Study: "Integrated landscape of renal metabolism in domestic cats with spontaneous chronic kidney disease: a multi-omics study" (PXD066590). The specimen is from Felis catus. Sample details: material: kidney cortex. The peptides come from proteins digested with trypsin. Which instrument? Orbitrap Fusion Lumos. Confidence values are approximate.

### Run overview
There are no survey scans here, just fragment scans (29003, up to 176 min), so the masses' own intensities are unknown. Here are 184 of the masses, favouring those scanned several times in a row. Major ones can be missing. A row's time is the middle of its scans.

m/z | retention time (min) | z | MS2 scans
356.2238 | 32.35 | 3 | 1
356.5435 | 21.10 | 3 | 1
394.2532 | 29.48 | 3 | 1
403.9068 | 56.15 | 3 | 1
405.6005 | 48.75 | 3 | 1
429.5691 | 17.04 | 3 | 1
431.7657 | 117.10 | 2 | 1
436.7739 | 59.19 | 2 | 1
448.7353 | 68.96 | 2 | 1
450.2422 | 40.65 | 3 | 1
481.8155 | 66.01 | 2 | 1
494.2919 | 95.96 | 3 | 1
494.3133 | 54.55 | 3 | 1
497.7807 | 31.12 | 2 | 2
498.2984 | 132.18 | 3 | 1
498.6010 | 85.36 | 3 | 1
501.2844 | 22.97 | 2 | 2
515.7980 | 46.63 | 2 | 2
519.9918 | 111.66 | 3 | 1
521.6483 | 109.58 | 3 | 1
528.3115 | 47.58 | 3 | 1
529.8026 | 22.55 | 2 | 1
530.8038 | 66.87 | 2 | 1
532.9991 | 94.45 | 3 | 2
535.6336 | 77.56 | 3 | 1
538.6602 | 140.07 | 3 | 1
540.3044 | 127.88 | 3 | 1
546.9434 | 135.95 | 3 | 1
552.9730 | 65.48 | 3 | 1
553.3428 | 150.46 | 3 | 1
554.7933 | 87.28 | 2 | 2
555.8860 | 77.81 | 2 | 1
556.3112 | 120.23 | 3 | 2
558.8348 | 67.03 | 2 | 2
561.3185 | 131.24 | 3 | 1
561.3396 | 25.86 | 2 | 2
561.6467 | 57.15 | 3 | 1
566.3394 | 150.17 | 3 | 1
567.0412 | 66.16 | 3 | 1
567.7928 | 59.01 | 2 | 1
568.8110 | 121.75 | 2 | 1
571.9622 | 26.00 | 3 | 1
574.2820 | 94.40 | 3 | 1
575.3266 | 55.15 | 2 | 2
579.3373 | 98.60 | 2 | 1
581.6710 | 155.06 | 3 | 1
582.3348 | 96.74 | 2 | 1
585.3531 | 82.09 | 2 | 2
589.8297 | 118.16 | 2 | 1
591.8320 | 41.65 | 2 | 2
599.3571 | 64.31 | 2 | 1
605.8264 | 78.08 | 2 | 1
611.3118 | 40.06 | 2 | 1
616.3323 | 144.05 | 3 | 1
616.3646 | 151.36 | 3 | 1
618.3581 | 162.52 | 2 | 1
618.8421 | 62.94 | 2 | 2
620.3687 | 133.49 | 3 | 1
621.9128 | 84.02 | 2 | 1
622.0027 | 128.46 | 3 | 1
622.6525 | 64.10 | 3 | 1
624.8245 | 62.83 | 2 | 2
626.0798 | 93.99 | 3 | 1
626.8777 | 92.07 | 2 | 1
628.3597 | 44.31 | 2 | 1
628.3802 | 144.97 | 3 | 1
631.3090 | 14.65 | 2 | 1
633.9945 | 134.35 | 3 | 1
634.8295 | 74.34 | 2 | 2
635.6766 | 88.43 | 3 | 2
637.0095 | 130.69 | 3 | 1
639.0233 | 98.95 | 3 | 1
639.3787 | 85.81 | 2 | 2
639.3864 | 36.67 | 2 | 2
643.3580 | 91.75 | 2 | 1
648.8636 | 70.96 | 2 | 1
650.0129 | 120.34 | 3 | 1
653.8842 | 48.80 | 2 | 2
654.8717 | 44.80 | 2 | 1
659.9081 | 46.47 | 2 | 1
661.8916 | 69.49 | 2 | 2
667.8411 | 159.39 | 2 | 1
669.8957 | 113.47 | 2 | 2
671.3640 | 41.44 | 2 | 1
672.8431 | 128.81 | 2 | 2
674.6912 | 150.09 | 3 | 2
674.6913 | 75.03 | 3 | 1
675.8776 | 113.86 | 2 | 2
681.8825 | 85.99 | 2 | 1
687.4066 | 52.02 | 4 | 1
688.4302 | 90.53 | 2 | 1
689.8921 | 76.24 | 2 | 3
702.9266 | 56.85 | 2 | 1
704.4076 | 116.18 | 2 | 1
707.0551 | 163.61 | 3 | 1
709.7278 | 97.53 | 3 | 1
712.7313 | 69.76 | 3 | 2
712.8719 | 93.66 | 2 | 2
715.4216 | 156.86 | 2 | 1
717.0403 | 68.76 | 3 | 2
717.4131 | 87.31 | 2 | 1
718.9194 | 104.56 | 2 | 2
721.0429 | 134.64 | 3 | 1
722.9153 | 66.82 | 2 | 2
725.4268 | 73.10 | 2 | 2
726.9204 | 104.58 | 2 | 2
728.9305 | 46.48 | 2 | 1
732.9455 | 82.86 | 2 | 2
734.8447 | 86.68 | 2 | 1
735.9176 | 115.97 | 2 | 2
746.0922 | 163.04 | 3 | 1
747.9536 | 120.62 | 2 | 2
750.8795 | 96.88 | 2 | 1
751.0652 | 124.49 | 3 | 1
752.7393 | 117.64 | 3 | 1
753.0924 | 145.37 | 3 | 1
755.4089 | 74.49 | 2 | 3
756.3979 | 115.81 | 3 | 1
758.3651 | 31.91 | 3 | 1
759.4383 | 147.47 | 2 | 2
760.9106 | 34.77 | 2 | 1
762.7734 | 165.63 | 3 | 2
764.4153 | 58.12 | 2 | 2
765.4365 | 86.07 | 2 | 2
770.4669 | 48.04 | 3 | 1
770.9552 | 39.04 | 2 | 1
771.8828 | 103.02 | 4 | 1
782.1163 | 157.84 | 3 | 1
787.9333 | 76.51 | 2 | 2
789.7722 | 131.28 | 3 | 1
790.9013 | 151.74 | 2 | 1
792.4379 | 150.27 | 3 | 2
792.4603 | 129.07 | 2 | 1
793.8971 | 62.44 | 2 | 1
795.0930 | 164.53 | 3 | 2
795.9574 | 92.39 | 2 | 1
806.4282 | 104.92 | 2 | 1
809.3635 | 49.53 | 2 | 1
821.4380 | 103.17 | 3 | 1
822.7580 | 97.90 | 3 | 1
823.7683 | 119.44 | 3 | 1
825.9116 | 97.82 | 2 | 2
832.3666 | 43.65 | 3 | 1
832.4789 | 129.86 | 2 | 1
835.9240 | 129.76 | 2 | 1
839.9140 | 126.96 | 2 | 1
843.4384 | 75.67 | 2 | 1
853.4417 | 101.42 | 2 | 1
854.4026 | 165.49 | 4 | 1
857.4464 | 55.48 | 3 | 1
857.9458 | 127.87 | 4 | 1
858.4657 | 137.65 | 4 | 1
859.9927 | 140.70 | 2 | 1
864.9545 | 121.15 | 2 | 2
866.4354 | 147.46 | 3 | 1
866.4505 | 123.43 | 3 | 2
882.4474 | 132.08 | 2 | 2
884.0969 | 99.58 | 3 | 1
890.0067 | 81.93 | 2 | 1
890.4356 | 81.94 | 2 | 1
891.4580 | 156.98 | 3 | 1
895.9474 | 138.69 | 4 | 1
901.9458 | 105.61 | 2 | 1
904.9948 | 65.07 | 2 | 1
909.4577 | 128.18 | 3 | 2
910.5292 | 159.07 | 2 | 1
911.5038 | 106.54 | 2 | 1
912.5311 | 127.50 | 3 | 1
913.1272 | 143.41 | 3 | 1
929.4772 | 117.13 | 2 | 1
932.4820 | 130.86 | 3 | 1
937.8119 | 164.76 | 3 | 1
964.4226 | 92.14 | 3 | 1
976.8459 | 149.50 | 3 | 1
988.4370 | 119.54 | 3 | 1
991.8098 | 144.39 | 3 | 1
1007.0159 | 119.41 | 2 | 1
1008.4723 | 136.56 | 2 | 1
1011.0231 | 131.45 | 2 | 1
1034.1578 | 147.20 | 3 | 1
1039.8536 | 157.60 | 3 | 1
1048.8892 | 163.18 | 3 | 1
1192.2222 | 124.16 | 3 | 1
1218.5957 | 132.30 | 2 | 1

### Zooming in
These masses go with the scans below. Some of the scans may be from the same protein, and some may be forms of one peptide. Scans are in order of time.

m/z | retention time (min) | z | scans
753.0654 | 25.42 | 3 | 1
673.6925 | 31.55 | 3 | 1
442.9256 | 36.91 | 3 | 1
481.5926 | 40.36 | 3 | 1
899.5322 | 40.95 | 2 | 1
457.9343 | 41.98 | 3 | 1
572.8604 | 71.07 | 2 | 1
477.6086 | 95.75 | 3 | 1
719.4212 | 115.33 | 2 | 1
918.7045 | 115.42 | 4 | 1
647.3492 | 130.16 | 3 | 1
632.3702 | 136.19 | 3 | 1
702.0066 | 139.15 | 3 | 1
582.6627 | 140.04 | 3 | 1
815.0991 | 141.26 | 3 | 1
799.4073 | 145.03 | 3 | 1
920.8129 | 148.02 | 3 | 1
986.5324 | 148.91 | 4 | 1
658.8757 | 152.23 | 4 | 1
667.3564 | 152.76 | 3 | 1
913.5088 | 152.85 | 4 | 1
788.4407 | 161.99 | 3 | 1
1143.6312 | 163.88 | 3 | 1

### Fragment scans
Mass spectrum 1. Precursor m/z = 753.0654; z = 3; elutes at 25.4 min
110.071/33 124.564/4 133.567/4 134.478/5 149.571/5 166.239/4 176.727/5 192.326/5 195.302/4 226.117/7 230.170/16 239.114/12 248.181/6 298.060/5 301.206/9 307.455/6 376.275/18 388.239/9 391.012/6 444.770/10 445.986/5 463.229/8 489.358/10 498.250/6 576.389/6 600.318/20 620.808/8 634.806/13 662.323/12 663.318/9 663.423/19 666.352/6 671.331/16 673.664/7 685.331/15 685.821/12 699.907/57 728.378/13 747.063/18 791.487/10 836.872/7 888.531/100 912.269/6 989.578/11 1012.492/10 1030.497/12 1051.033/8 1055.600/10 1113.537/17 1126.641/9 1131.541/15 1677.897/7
Candidates, best first:
1) (+229.16)-ASPDQNTSTHTPQSSLK(+229.16), very high
Matched peaks:
110.071 → Imm-H
226.117 → int. PQ
230.170 → whole tag
239.114 → int. TH
301.206 → b1
376.275 → y1
388.239 → b2
444.770 → y6^2
489.358 → y2
576.389 → y3
600.318 → b4
634.806 → b10^2
663.423 → y4
685.331 → b11^2
728.378 → b5
747.063 → prec-H2O^3
791.487 → y5
888.531 → y6
989.578 → y7
1012.492 → b8-H2O
1030.497 → b8
1113.537 → b9-H2O
1126.641 → y8
1131.541 → b9

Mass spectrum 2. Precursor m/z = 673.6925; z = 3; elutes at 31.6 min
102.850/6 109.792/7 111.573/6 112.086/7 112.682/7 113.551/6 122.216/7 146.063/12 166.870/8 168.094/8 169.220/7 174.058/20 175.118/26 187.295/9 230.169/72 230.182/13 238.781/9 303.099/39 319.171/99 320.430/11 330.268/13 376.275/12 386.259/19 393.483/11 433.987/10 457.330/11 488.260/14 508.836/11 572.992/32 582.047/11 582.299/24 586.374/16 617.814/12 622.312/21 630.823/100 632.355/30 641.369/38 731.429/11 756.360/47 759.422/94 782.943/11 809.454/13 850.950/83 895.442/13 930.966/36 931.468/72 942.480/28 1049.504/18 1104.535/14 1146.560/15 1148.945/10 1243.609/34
Candidates, best first:
1) (+42.01)-MEVK(+229.16)PPPGRPQPDSGR, very high
Matched peaks:
112.086 → Imm-R-NH3
146.063 → a1
174.058 → b1
175.118 → y1
230.169 → whole tag
303.099 → b2
319.171 → y3
457.330 → int. VK(+229.16)
572.992 → y14^3
582.299 → y11^2
586.374 → int. EVK(+229.16)
622.312 → y12-NH3^2
630.823 → y12^2
632.355 → b9^2
731.429 → a4
756.360 → y7
759.422 → b4
809.454 → y13^2
850.950 → b13^2
895.442 → y8-NH3
1049.504 → y10-NH3
1146.560 → y11-NH3
1243.609 → y12-NH3

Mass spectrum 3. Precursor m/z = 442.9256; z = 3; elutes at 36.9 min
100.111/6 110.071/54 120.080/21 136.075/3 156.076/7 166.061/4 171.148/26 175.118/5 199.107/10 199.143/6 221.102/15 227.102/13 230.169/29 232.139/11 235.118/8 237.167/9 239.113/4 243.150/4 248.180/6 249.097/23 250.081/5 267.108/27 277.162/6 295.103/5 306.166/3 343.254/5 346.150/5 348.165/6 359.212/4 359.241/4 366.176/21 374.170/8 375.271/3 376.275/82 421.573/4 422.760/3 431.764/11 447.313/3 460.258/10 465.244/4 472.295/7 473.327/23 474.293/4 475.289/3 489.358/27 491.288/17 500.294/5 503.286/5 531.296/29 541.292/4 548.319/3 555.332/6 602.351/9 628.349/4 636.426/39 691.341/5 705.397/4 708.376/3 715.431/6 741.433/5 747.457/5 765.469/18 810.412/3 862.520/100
Candidates, best first:
1) VVEHPEFLK(+229.16), very high
Matched peaks:
110.071 → Imm-H
120.080 → Imm-F
171.148 → a2
199.107 → int. PE-CO
199.143 → b2
227.102 → int. PE
230.169 → whole tag
235.118 → int. HP
239.113 → int. EH-CO
249.097 → int. EH-H2O
267.108 → int. EH
348.165 → int. VEH-H2O
366.176 → int. VEH
374.170 → int. PEF
376.275 → y1
422.760 → y5-H2O^2
431.764 → y5^2
465.244 → b4
489.358 → y2
491.288 → y6-H2O^2
500.294 → y6^2
636.426 → y3
691.341 → b6
747.457 → y4-H2O
765.469 → y4
862.520 → y5

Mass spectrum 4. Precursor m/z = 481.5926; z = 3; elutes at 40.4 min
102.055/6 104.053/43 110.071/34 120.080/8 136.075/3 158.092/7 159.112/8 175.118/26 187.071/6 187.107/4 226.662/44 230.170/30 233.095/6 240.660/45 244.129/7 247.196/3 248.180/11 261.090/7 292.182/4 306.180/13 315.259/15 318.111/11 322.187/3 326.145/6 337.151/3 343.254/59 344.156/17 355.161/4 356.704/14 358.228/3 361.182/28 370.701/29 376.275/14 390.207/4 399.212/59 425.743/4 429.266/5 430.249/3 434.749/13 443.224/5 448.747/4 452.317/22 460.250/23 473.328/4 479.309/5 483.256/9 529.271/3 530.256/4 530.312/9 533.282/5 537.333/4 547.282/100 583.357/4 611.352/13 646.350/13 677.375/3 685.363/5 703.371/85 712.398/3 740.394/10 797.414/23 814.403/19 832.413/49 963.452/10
Candidates, best first:
1) (+229.16)-LHMEGVSVGER, very high
Matched peaks:
102.055 → Imm-E
104.053 → Imm-M
110.071 → Imm-H
158.092 → y1-NH3
159.112 → int. VS-CO
175.118 → y1
187.071 → int. EG
187.107 → int. VS
230.170 → whole tag
233.095 → int. ME-CO
240.660 → b2^2
244.129 → int. GVS
261.090 → int. ME
306.180 → b3^2
315.259 → a1
318.111 → int. MEG
343.254 → b1
344.156 → y3-NH3
361.182 → y3
370.701 → b4^2
390.207 → b5-H2O^2
399.212 → b5^2
443.224 → y4-NH3
448.747 → b6^2
452.317 → a2
460.250 → y4
483.256 → b7-H2O^2
529.271 → y5-H2O
530.256 → y5-NH3
547.282 → y5
583.357 → a3
611.352 → b3
646.350 → y6
685.363 → y7-H2O
703.371 → y7
712.398 → a4
740.394 → b4
797.414 → b5
814.403 → y8-H2O
832.413 → y8
963.452 → y9

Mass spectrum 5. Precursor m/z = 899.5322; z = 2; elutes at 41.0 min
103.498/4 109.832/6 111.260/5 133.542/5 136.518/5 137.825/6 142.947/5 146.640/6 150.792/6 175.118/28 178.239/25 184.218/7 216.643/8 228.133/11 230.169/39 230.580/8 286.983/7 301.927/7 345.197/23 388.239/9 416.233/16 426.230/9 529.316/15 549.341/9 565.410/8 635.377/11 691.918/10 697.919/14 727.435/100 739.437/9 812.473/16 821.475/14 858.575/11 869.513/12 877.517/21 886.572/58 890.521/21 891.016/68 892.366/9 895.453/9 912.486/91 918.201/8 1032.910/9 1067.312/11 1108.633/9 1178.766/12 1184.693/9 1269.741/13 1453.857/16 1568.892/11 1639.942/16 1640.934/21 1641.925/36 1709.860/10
Candidates, best first:
1) (+229.16)-DALK(+229.16)PNSPLTQR, very high
Matched peaks:
175.118 → y1
230.169 → whole tag
345.197 → b1
388.239 → a2
416.233 → b2
529.316 → b3
549.341 → b6^2
635.377 → y9^2
691.918 → y10^2
697.919 → b9^2
727.435 → y11^2
739.437 → b10-H2O^2
812.473 → b11^2
858.575 → a4
886.572 → b4
890.521 → prec-H2O^2
891.016 → prec-NH3^2
895.453 → y8-NH3
912.486 → y8
1184.693 → b7
1269.741 → y9
1453.857 → y11

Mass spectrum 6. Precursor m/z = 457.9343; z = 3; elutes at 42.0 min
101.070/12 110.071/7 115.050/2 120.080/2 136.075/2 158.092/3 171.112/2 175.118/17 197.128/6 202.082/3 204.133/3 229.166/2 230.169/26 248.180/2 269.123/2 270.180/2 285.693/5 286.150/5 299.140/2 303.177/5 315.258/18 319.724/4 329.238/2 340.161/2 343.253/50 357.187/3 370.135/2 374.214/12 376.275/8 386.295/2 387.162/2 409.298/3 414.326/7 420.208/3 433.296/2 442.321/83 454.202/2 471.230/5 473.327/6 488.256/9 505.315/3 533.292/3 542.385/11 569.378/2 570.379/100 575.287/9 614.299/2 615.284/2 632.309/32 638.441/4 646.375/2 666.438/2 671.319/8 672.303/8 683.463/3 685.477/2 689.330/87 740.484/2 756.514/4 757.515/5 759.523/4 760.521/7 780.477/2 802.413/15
Candidates, best first:
1) (+229.16)-IVQIGGSNAQR, very high
Matched peaks:
101.070 → Imm-Q
115.050 → int. GG
158.092 → y1-NH3
171.112 → int. IG
175.118 → y1
202.082 → int. SN
230.169 → whole tag
286.150 → y2-NH3
303.177 → y2
315.258 → a1
343.253 → b1
357.187 → y3-NH3
374.214 → y3
414.326 → a2
442.321 → b2
471.230 → y4-NH3
488.256 → y4
542.385 → a3
570.379 → b3
575.287 → y5
614.299 → y6-H2O
615.284 → y6-NH3
632.309 → y6
666.438 → b4-NH3
671.319 → y7-H2O
672.303 → y7-NH3
683.463 → b4
689.330 → y7
740.484 → b5
780.477 → b6-NH3
802.413 → y8

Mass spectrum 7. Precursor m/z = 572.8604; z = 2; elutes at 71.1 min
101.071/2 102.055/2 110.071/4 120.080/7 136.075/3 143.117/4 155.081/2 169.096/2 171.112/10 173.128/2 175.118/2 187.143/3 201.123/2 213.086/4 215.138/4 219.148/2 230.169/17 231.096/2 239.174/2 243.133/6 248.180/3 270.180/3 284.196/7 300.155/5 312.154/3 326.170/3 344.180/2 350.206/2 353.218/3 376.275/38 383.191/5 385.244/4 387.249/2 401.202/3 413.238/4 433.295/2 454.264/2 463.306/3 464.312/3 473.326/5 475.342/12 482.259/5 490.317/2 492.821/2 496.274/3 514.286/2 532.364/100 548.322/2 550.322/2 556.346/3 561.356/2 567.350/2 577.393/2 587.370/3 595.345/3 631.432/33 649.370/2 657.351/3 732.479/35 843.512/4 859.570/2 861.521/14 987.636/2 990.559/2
Candidates, best first:
1) LGLETVGVK(+229.16), very high
Matched peaks:
102.055 → Imm-E
143.117 → a2
171.112 → b2
173.128 → int. TV-CO
201.123 → int. TV
213.086 → int. ET-H2O
215.138 → int. LE-CO
230.169 → whole tag
231.096 → int. ET
243.133 → int. LE
284.196 → b3
300.155 → int. GLE
326.170 → int. LET-H2O
344.180 → int. LET
376.275 → y1
385.244 → a4
401.202 → int. GLET
413.238 → b4
475.342 → y2
496.274 → b5-H2O
514.286 → b5
532.364 → y3
595.345 → b6-H2O
631.432 → y4
732.479 → y5
843.512 → y6-H2O
861.521 → y6

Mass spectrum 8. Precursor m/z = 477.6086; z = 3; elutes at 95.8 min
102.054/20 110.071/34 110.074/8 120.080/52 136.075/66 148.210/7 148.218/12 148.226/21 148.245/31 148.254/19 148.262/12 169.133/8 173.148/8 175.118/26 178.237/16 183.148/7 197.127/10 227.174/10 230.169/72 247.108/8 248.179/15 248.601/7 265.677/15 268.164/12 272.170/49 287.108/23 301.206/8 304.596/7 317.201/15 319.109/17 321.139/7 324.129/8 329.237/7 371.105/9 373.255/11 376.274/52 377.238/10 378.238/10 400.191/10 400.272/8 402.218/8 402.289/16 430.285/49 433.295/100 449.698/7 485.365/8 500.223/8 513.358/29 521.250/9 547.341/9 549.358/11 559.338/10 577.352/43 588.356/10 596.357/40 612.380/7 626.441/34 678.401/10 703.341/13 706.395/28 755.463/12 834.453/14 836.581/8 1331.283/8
Candidates, best first: no reliable match

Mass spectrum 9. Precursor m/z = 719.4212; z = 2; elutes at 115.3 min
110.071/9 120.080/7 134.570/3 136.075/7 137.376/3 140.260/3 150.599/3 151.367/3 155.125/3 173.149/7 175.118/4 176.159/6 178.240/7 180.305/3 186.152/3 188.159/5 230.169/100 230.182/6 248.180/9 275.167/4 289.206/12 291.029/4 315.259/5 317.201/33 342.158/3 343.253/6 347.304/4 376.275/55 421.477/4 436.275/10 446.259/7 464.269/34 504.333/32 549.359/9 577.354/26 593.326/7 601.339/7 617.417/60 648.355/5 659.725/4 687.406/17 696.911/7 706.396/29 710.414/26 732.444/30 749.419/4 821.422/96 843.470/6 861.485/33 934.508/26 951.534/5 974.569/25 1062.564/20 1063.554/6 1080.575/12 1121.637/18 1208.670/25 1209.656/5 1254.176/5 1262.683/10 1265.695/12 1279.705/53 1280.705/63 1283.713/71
Candidates, best first:
1) (+229.16)-SFLEDIQK(+229.16), very high
Matched peaks:
120.080 → Imm-F
230.169 → whole tag
289.206 → a1
317.201 → b1
376.275 → y1
436.275 → a2
446.259 → b2-H2O
464.269 → b2
504.333 → y2
549.359 → a3
577.354 → b3
617.417 → y3
706.396 → b4
710.414 → prec-H2O^2
732.444 → y4
821.422 → b5
843.470 → y5-H2O
861.485 → y5
934.508 → b6
974.569 → y6
1062.564 → b7
1121.637 → y7

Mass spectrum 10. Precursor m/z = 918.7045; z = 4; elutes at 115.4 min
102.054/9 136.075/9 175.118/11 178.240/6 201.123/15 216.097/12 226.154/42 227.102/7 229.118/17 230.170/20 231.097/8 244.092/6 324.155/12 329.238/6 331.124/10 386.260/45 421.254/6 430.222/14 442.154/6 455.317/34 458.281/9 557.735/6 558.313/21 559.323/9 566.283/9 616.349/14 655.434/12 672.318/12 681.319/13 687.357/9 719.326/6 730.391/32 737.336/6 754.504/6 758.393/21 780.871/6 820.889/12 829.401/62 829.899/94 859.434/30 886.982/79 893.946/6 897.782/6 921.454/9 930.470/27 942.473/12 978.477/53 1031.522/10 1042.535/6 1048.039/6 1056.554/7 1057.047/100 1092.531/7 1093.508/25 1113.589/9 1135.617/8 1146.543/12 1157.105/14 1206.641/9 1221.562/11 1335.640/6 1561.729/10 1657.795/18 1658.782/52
Candidates, best first: no reliable match

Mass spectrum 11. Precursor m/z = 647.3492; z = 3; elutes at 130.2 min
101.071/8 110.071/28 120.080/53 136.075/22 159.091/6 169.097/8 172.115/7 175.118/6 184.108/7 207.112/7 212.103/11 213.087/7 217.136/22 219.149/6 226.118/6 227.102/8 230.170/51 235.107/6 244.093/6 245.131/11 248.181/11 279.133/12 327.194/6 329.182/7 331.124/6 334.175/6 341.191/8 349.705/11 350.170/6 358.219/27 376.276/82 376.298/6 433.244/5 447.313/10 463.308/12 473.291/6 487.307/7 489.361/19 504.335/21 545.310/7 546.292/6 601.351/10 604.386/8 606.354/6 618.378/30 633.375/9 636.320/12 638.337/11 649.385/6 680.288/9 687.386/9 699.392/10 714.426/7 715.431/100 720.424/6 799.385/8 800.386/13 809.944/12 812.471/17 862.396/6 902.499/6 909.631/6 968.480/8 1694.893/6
Candidates, best first:
1) SDQSYVISFVVPNQK(+229.16), high
Matched peaks:
101.071 → Imm-Q
120.080 → Imm-F
136.075 → Imm-Y
184.108 → int. PN-CO
207.112 → int. SF-CO
212.103 → int. PN
230.170 → whole tag
235.107 → int. SF
244.093 → int. DQ
331.124 → b3
334.175 → int. SFV
349.705 → y4-NH3^2
350.170 → int. SYV
358.219 → y4^2
376.276 → y1
433.244 → int. SFVV
487.307 → y2-NH3
504.335 → y2
601.351 → y3-NH3
618.378 → y3
680.288 → b6
715.431 → y4
862.396 → b8-H2O

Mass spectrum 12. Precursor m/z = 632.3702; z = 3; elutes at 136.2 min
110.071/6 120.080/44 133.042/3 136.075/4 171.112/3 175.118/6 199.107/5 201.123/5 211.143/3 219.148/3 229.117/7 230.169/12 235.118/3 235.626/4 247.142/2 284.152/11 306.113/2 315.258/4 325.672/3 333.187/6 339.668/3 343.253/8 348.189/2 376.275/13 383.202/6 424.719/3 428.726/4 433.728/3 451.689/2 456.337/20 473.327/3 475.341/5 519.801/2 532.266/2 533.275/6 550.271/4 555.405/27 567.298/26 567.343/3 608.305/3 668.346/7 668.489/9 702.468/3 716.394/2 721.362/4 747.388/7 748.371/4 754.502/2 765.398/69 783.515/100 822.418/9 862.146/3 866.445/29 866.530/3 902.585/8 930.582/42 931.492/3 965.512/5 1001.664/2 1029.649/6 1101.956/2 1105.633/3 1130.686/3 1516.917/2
Candidates, best first:
1) (+229.16)-ILVLDFVTPTPHGTR, very high
Matched peaks:
110.071 → Imm-H
120.080 → Imm-F
171.112 → int. TP-CO
175.118 → y1
199.107 → int. TP
201.123 → int. VT
219.148 → int. FV-CO
229.117 → int. LD
230.169 → whole tag
235.118 → int. PH
235.626 → y4^2
247.142 → int. FV
284.152 → y5^2
315.258 → a1
325.672 → y6-H2O^2
333.187 → y3
343.253 → b1
348.189 → int. FVT
383.202 → y7^2
424.719 → y8-H2O^2
433.728 → y8^2
456.337 → b2
550.271 → y5-NH3
555.405 → b3
567.298 → y5
668.346 → y6
668.489 → b4
747.388 → y7-H2O
748.371 → y7-NH3
765.398 → y7
783.515 → b5
866.445 → y8
902.585 → a6
930.582 → b6
965.512 → y9
1029.649 → b7

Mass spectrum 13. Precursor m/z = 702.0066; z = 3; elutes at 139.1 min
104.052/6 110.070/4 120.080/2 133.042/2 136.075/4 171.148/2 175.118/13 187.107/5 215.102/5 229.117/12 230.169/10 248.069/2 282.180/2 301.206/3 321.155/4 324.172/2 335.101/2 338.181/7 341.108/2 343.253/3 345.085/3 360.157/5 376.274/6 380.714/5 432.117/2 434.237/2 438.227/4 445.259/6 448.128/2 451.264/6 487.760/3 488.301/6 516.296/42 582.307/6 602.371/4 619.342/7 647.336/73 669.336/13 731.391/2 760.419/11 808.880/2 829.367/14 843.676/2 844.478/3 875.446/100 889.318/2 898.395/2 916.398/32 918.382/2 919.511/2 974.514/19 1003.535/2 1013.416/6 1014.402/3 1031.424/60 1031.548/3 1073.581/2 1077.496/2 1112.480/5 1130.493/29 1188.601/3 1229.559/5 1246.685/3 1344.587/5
Candidates, best first:
1) (+229.16)-ASGAMLDVVDSC(+57.02)SMLYR, very high
Matched peaks:
104.052 → Imm-M
133.042 → Imm-C(cam)
136.075 → Imm-Y
175.118 → y1
187.107 → int. DV-CO
215.102 → int. DV
229.117 → int. LD
230.169 → whole tag
248.069 → int. SC(+57.02)
301.206 → b1
321.155 → y2-NH3
335.101 → int. SC(+57.02)S
338.181 → y2
360.157 → int. MLD
434.237 → y3-NH3
445.259 → b3
451.264 → y3
488.301 → a4
516.296 → b4
582.307 → y4
619.342 → a5
647.336 → b5
669.336 → y5
760.419 → b6
829.367 → y6
875.446 → b7
898.395 → y7-H2O
916.398 → y7
974.514 → b8
1013.416 → y8-H2O
1014.402 → y8-NH3
1031.424 → y8
1073.581 → b9
1112.480 → y9-H2O
1130.493 → y9
1188.601 → b10
1229.559 → y10
1344.587 → y11

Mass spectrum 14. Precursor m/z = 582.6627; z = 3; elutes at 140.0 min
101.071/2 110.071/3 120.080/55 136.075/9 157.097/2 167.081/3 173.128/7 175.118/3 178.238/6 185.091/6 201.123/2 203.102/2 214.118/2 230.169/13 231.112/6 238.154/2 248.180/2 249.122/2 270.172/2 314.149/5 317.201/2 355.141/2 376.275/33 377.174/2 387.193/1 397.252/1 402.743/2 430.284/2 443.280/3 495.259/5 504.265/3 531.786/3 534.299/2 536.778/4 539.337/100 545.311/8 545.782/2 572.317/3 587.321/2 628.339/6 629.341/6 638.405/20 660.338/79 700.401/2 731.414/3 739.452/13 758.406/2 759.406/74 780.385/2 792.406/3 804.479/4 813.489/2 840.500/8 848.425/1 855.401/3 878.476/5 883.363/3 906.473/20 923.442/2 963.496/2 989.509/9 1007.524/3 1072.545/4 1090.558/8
Candidates, best first:
1) (+229.16)-SLDDVFTTVYK(+229.16), very high
Matched peaks:
120.080 → Imm-F
136.075 → Imm-Y
173.128 → int. TV-CO
185.091 → int. TT-H2O
201.123 → int. TV
203.102 → int. TT
230.169 → whole tag
231.112 → int. FT-H2O
249.122 → int. FT
270.172 → y2^2
317.201 → b1
376.275 → y1
430.284 → b2
539.337 → y2
545.311 → b3
638.405 → y3
660.338 → b4
731.414 → a5
739.452 → y4
759.406 → b5
840.500 → y5
878.476 → a6
906.473 → b6
989.509 → b7-H2O
1007.524 → b7
1090.558 → b8-H2O

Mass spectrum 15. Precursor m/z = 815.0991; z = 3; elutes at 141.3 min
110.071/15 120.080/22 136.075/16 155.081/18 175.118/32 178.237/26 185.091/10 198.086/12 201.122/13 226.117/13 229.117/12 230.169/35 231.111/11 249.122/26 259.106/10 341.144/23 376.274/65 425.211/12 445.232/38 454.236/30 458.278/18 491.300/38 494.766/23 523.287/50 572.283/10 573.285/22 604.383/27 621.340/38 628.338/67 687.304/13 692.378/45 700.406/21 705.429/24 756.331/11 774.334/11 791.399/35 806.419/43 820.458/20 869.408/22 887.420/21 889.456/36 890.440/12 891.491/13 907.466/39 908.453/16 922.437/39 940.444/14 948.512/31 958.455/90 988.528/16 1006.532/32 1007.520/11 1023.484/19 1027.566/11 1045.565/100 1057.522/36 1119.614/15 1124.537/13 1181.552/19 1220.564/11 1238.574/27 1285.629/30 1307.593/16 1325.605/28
Candidates, best first:
1) SVTHFDSLAVIDIPGADTLDK(+229.16), very high
Matched peaks:
110.071 → Imm-H
120.080 → Imm-F
155.081 → int. PG
201.122 → int. VT
226.117 → int. PGA
229.117 → int. ID
230.169 → whole tag
341.144 → int. PGAD
376.274 → y1
425.211 → b4
491.300 → y2
523.287 → y8^2
572.283 → b5
604.383 → y3
628.338 → y10-H2O^2
687.304 → b6
705.429 → y4
756.331 → b7-H2O
774.334 → b7
820.458 → y5
869.408 → b8-H2O
887.420 → b8
891.491 → y6
940.444 → b9-H2O
948.512 → y7
958.455 → b9
1045.565 → y8
1057.522 → b10
1285.629 → b12

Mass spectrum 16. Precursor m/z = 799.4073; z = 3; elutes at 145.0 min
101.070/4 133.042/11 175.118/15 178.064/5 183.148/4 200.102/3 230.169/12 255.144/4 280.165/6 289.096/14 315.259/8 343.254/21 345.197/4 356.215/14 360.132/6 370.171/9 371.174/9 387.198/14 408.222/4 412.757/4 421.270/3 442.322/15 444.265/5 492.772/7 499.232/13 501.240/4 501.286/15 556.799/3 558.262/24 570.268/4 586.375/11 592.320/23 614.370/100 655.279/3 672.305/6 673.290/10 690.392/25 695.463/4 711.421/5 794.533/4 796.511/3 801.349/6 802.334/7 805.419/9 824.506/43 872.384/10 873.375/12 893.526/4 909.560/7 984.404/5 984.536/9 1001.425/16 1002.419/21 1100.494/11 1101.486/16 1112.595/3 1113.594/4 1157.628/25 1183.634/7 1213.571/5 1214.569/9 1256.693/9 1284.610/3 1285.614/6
Candidates, best first:
1) (+229.16)-DVGLPLC(+57.02)QALVEAENGNPDR, very high
Matched peaks:
101.070 → Imm-Q
133.042 → Imm-C(cam)
175.118 → y1
200.102 → int. QA
230.169 → whole tag
289.096 → int. C(+57.02)Q
345.197 → b1
360.132 → int. C(+57.02)QA
370.171 → y3-NH3
371.174 → int. PLC(+57.02)
387.198 → y3
444.265 → b2
499.232 → int. PLC(+57.02)Q
501.240 → y4
501.286 → b3
558.262 → y5
570.268 → int. PLC(+57.02)QA
586.375 → a4
614.370 → b4
655.279 → y6-NH3
672.305 → y6
711.421 → b5
796.511 → a6
801.349 → y7
824.506 → b6
872.384 → y8
984.404 → y9-NH3
984.536 → b7
1001.425 → y9
1100.494 → y10
1112.595 → b8
1113.594 → b8 13C
1183.634 → b9
1213.571 → y11
1284.610 → y12

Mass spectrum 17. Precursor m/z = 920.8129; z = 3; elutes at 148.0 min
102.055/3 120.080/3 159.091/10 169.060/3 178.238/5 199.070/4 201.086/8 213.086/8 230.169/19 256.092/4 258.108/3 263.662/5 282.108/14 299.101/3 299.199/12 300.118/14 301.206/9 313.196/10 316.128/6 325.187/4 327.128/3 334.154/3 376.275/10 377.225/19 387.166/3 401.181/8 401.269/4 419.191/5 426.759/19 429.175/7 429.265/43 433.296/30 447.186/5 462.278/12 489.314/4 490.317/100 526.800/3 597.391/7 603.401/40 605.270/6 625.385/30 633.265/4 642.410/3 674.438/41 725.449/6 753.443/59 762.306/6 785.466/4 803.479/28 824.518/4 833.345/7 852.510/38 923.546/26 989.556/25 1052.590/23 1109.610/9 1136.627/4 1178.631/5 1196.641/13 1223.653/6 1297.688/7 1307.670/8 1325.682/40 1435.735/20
Candidates, best first:
1) (+229.16)-AQPVQVAEGSEPDSFWEALGGK(+229.16), very high
Matched peaks:
102.055 → Imm-E
120.080 → Imm-F
159.091 → Imm-W
201.086 → int. AE
213.086 → int. PD
230.169 → whole tag
258.108 → int. AEG
282.108 → int. PDS-H2O
300.118 → int. PDS
301.206 → b1
316.128 → int. WE
325.187 → int. QPV
334.154 → int. FW
376.275 → y1
387.166 → int. WEA
401.269 → a2
429.265 → b2
433.296 → y2
447.186 → int. PDSF
490.317 → y3
597.391 → a4
603.401 → y4
625.385 → b4
633.265 → int. PDSFW
674.438 → y5
725.449 → a5
753.443 → b5
762.306 → int. PDSFWE
785.466 → y6-H2O
803.479 → y6
824.518 → a6
852.510 → b6
923.546 → b7
989.556 → y7
1052.590 → b8
1109.610 → b9
1136.627 → y8
1178.631 → b10-H2O
1196.641 → b10
1223.653 → y9
1297.688 → a11
1307.670 → b11-H2O
1325.682 → b11
1435.735 → y11

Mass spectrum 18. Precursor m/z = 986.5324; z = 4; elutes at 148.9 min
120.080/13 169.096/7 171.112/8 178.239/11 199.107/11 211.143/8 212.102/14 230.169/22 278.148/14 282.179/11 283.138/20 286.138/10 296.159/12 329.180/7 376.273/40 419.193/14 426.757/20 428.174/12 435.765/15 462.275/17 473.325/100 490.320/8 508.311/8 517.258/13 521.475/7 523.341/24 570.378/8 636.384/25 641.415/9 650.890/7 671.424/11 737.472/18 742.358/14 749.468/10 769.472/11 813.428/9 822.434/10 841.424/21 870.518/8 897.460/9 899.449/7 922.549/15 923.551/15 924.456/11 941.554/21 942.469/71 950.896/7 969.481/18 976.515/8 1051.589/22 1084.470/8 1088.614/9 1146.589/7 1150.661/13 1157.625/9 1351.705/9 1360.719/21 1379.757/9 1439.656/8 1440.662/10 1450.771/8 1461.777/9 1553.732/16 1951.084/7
Candidates, best first:
1) (+229.16)-VIQAQTAFSANPANPAILSEASAPISQDGNLYPK(+229.16) with an M+1 precursor, high
Matched peaks:
120.080 → Imm-F
230.169 → whole tag
282.179 → int. PAI
283.138 → int. ANP
329.180 → int. ISQ
376.273 → y1
473.325 → y2
570.378 → b3
636.384 → y3
641.415 → b4
749.468 → y4
769.472 → b5
870.518 → b6
923.551 → b7-H2O
941.554 → b7
1088.614 → b8
1146.589 → y8-NH3
1157.625 → b9-H2O
1360.719 → b11

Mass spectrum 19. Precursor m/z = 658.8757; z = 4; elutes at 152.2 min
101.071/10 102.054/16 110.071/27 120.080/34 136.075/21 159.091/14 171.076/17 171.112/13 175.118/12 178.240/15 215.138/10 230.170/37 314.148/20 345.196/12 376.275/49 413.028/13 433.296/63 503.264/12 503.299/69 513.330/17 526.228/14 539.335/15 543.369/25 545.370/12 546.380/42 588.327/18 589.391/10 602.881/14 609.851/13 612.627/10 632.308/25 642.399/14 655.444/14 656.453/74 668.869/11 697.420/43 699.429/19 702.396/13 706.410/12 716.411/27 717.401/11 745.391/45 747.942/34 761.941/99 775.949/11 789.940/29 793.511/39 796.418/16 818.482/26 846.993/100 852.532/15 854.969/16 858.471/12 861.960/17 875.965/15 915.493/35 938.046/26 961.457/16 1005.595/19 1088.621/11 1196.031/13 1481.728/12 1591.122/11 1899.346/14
Candidates, best first:
1) (+229.16)-GTDELLGVTDQVTIINSTLGK(+229.16), high
Matched peaks:
101.071 → Imm-Q
102.054 → Imm-E
230.170 → whole tag
376.275 → y1
433.296 → y2
503.264 → b3
546.380 → y3
632.308 → b4
745.391 → b5
858.471 → b6
915.493 → b7

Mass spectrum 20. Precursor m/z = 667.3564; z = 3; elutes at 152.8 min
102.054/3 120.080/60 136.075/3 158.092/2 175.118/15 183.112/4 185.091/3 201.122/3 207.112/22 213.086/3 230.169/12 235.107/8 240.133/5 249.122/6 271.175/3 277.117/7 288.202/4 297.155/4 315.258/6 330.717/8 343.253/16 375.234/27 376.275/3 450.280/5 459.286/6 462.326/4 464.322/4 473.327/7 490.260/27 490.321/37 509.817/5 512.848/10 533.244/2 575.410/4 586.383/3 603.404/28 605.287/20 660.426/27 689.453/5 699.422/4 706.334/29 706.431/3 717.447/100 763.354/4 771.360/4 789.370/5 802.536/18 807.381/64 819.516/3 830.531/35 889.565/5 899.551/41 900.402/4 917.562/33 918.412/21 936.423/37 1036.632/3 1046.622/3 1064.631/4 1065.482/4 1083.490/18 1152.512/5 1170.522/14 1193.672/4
Candidates, best first:
1) (+229.16)-LFIGGLSFETTDDSLR, very high
Matched peaks:
102.054 → Imm-E
120.080 → Imm-F
158.092 → y1-NH3
175.118 → y1
183.112 → int. LS-H2O
201.122 → int. LS
207.112 → int. SF-CO
230.169 → whole tag
235.107 → int. SF
249.122 → int. FE-CO
271.175 → y2-NH3
277.117 → int. FE
288.202 → y2
315.258 → a1
343.253 → b1
375.234 → y3
462.326 → a2
490.260 → y4
490.321 → b2
533.244 → y9-H2O^2
575.410 → a3
603.404 → b3
605.287 → y5
660.426 → b4
689.453 → a5
706.334 → y6
717.447 → b5
789.370 → y7-H2O
802.536 → a6
807.381 → y7
830.531 → b6
889.565 → a7
899.551 → b7-H2O
917.562 → b7
918.412 → y8-H2O
936.423 → y8
1036.632 → a8
1046.622 → b8-H2O
1064.631 → b8
1065.482 → y9-H2O
1083.490 → y9
1152.512 → y10-H2O
1170.522 → y10
1193.672 → b9

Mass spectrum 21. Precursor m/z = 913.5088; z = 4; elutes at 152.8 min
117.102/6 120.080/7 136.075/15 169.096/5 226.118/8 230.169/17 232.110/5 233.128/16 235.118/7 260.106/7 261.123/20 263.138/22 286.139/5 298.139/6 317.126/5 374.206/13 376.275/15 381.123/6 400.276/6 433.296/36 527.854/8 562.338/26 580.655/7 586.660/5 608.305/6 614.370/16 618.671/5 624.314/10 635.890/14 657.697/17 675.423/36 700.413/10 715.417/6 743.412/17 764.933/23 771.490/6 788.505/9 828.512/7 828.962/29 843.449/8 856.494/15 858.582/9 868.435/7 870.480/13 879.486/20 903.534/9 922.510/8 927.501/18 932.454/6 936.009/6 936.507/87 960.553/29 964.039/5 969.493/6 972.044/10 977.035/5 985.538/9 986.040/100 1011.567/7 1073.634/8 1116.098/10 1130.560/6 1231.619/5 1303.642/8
Candidates, best first:
1) (+229.16)-TGK(+229.16)IPVTDEEQTNVPYIYAIGDILEGK(+229.16), very high
Matched peaks:
136.075 → Imm-Y
230.169 → whole tag
233.128 → int. PY-CO
261.123 → int. PY
286.139 → int. IGD
374.206 → int. PYI
376.275 → y1
433.296 → y2
527.854 → b6^2
562.338 → y3
608.305 → int. PYIYA
635.890 → b8^2
675.423 → y4
700.413 → b9^2
764.933 → b10^2
788.505 → y5
828.962 → b11^2
858.582 → b4
870.480 → b12-H2O^2
879.486 → b12^2
903.534 → y6
927.501 → b13-H2O^2
936.507 → b13^2
960.553 → y7
977.035 → b14-H2O^2
986.040 → b14^2
1073.634 → y8
1116.098 → b16^2

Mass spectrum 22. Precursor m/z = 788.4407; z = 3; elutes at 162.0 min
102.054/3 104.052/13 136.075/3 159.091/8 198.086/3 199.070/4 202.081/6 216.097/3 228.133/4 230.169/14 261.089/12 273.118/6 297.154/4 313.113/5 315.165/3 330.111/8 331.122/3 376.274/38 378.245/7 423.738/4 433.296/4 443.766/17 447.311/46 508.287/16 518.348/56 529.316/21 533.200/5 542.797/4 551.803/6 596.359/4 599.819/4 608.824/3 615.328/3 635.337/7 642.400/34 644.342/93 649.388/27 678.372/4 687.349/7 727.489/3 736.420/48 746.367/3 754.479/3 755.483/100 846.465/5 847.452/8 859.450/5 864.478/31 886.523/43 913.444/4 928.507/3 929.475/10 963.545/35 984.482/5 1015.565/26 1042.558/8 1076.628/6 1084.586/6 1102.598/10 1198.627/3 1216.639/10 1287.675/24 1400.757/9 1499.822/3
Candidates, best first:
1) (+229.16)-ALDLLMESNAIVQSMAAK(+229.16), very high
Matched peaks:
102.054 → Imm-E
104.052 → Imm-M
198.086 → int. QS-H2O
202.081 → int. SN
216.097 → int. QS
228.133 → int. VQ
230.169 → whole tag
261.089 → int. ME
273.118 → int. SNA
297.154 → int. VQS-H2O
313.113 → int. ESN-H2O
315.165 → int. VQS
331.122 → int. ESN
376.274 → y1
423.738 → y6-H2O^2
447.311 → y2
518.348 → y3
529.316 → b3
642.400 → b4
649.388 → y4
727.489 → a5
736.420 → y5
755.483 → b5
846.465 → y6-H2O
847.452 → y6-NH3
864.478 → y6
886.523 → b6
963.545 → y7
1015.565 → b7
1076.628 → y8
1084.586 → b8-H2O
1102.598 → b8
1198.627 → b9-H2O
1216.639 → b9
1287.675 → b10
1400.757 → b11
1499.822 → b12

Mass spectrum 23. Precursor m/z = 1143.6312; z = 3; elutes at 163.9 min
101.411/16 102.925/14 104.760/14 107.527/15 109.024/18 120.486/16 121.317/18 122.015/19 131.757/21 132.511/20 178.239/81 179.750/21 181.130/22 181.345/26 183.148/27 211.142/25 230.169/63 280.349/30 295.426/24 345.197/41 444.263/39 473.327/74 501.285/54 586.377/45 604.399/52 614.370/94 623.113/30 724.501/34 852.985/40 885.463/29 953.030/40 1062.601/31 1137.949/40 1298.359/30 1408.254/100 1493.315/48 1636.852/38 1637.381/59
Against scan 16, this peptide measures about 1032.67 Da heavier. Shared peaks include that scan's b1, b2, b3 and b4.
Candidates, best first:
1) (+229.16)-DVGLPLC(+57.02)QALVEAENGNPDRVVELLLPIR, high
Matched peaks:
183.148 → int. LP-CO
211.142 → int. LP
230.169 → whole tag
345.197 → b1
444.263 → b2
501.285 → b3
586.377 → a4
604.399 → y10^2
614.370 → b4
724.501 → y6
852.985 → y15^2
953.030 → y17^2
1137.949 → prec-NH3^3
1408.254 → y25^2
1493.315 → y27^2

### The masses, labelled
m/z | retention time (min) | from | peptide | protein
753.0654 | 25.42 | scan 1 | (+229.16)-ASPDQNTSTHTPQSSLK(+229.16) | CLINT1
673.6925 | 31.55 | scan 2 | (+42.01)-MEVK(+229.16)PPPGRPQPDSGR | HNRNPA3
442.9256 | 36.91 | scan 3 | VVEHPEFLK(+229.16) | GSN
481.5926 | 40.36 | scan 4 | (+229.16)-LHMEGVSVGER | TTC38
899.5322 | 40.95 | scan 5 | (+229.16)-DALK(+229.16)PNSPLTQR | TTC38
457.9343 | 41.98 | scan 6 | (+229.16)-IVQIGGSNAQR | TTC38
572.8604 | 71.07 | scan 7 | LGLETVGVK(+229.16) | TXNRD1
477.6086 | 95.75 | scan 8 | not assigned | -
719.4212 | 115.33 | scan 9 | (+229.16)-SFLEDIQK(+229.16) | PGD
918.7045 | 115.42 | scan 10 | not assigned | -
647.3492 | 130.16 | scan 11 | SDQSYVISFVVPNQK(+229.16) | ACSL4
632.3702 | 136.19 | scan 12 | (+229.16)-ILVLDFVTPTPHGTR | TXNRD1
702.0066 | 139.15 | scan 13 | (+229.16)-ASGAMLDVVDSC(+57.02)SMLYR | TTC38
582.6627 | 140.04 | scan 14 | (+229.16)-SLDDVFTTVYK(+229.16) | NENF
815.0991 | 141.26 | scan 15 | SVTHFDSLAVIDIPGADTLDK(+229.16) | ACSL4
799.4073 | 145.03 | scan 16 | (+229.16)-DVGLPLC(+57.02)QALVEAENGNPDR | TTC38
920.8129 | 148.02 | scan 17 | (+229.16)-AQPVQVAEGSEPDSFWEALGGK(+229.16) | GSN
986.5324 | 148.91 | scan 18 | (+229.16)-VIQAQTAFSANPANPAILSEASAPISQDGNLYPK(+229.16) with an M+1 precursor | SDCBP
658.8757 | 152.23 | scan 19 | (+229.16)-GTDELLGVTDQVTIINSTLGK(+229.16) | GCAT
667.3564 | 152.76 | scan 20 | (+229.16)-LFIGGLSFETTDDSLR | HNRNPA3
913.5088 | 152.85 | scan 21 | (+229.16)-TGK(+229.16)IPVTDEEQTNVPYIYAIGDILEGK(+229.16) | TXNRD1
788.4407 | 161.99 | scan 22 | (+229.16)-ALDLLMESNAIVQSMAAK(+229.16) | GCAT
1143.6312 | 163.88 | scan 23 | (+229.16)-DVGLPLC(+57.02)QALVEAENGNPDRVVELLLPIR | TTC38

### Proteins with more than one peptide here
- Scans 2 and 20: 2 peptides of RRM domain-containing protein (HNRNPA3, A0ABI7ZHC8). These scans cover residues 1-16 and 37-52 of its 378 residues.
- Scans 3 and 17: 2 peptides of Gelsolin (GSN, A0ABI7X3H6). These scans cover residues 62-70 and 636-657 of its 791 residues.
- Scans 4, 5, 6, 13, 16 and 23: 6 peptides of Tetratricopeptide repeat protein 38 (TTC38, A0ABI8A2M0). These scans cover residues 245-272, 334-362, 365-375 and 406-417 of its 429 residues.
- Scans 7, 12 and 21: 3 peptides of Thioredoxin reductase 1, cytoplasmic (TXNRD1, A0ABI7XWG7). These scans cover residues 203-217, 465-473 and 478-504 of its 662 residues.
- Scans 11 and 15: 2 peptides of long-chain-fatty-acid--CoA ligase (ACSL4, A0ABI7XE63). These scans cover residues 61-81 and 607-621 of its 745 residues.
- Scans 19 and 22: 2 peptides of Aminotransferase class I/classII large domain-containing protein (GCAT, A0ABI8A3Y7). These scans cover residues 245-265 and 309-326 of its 419 residues.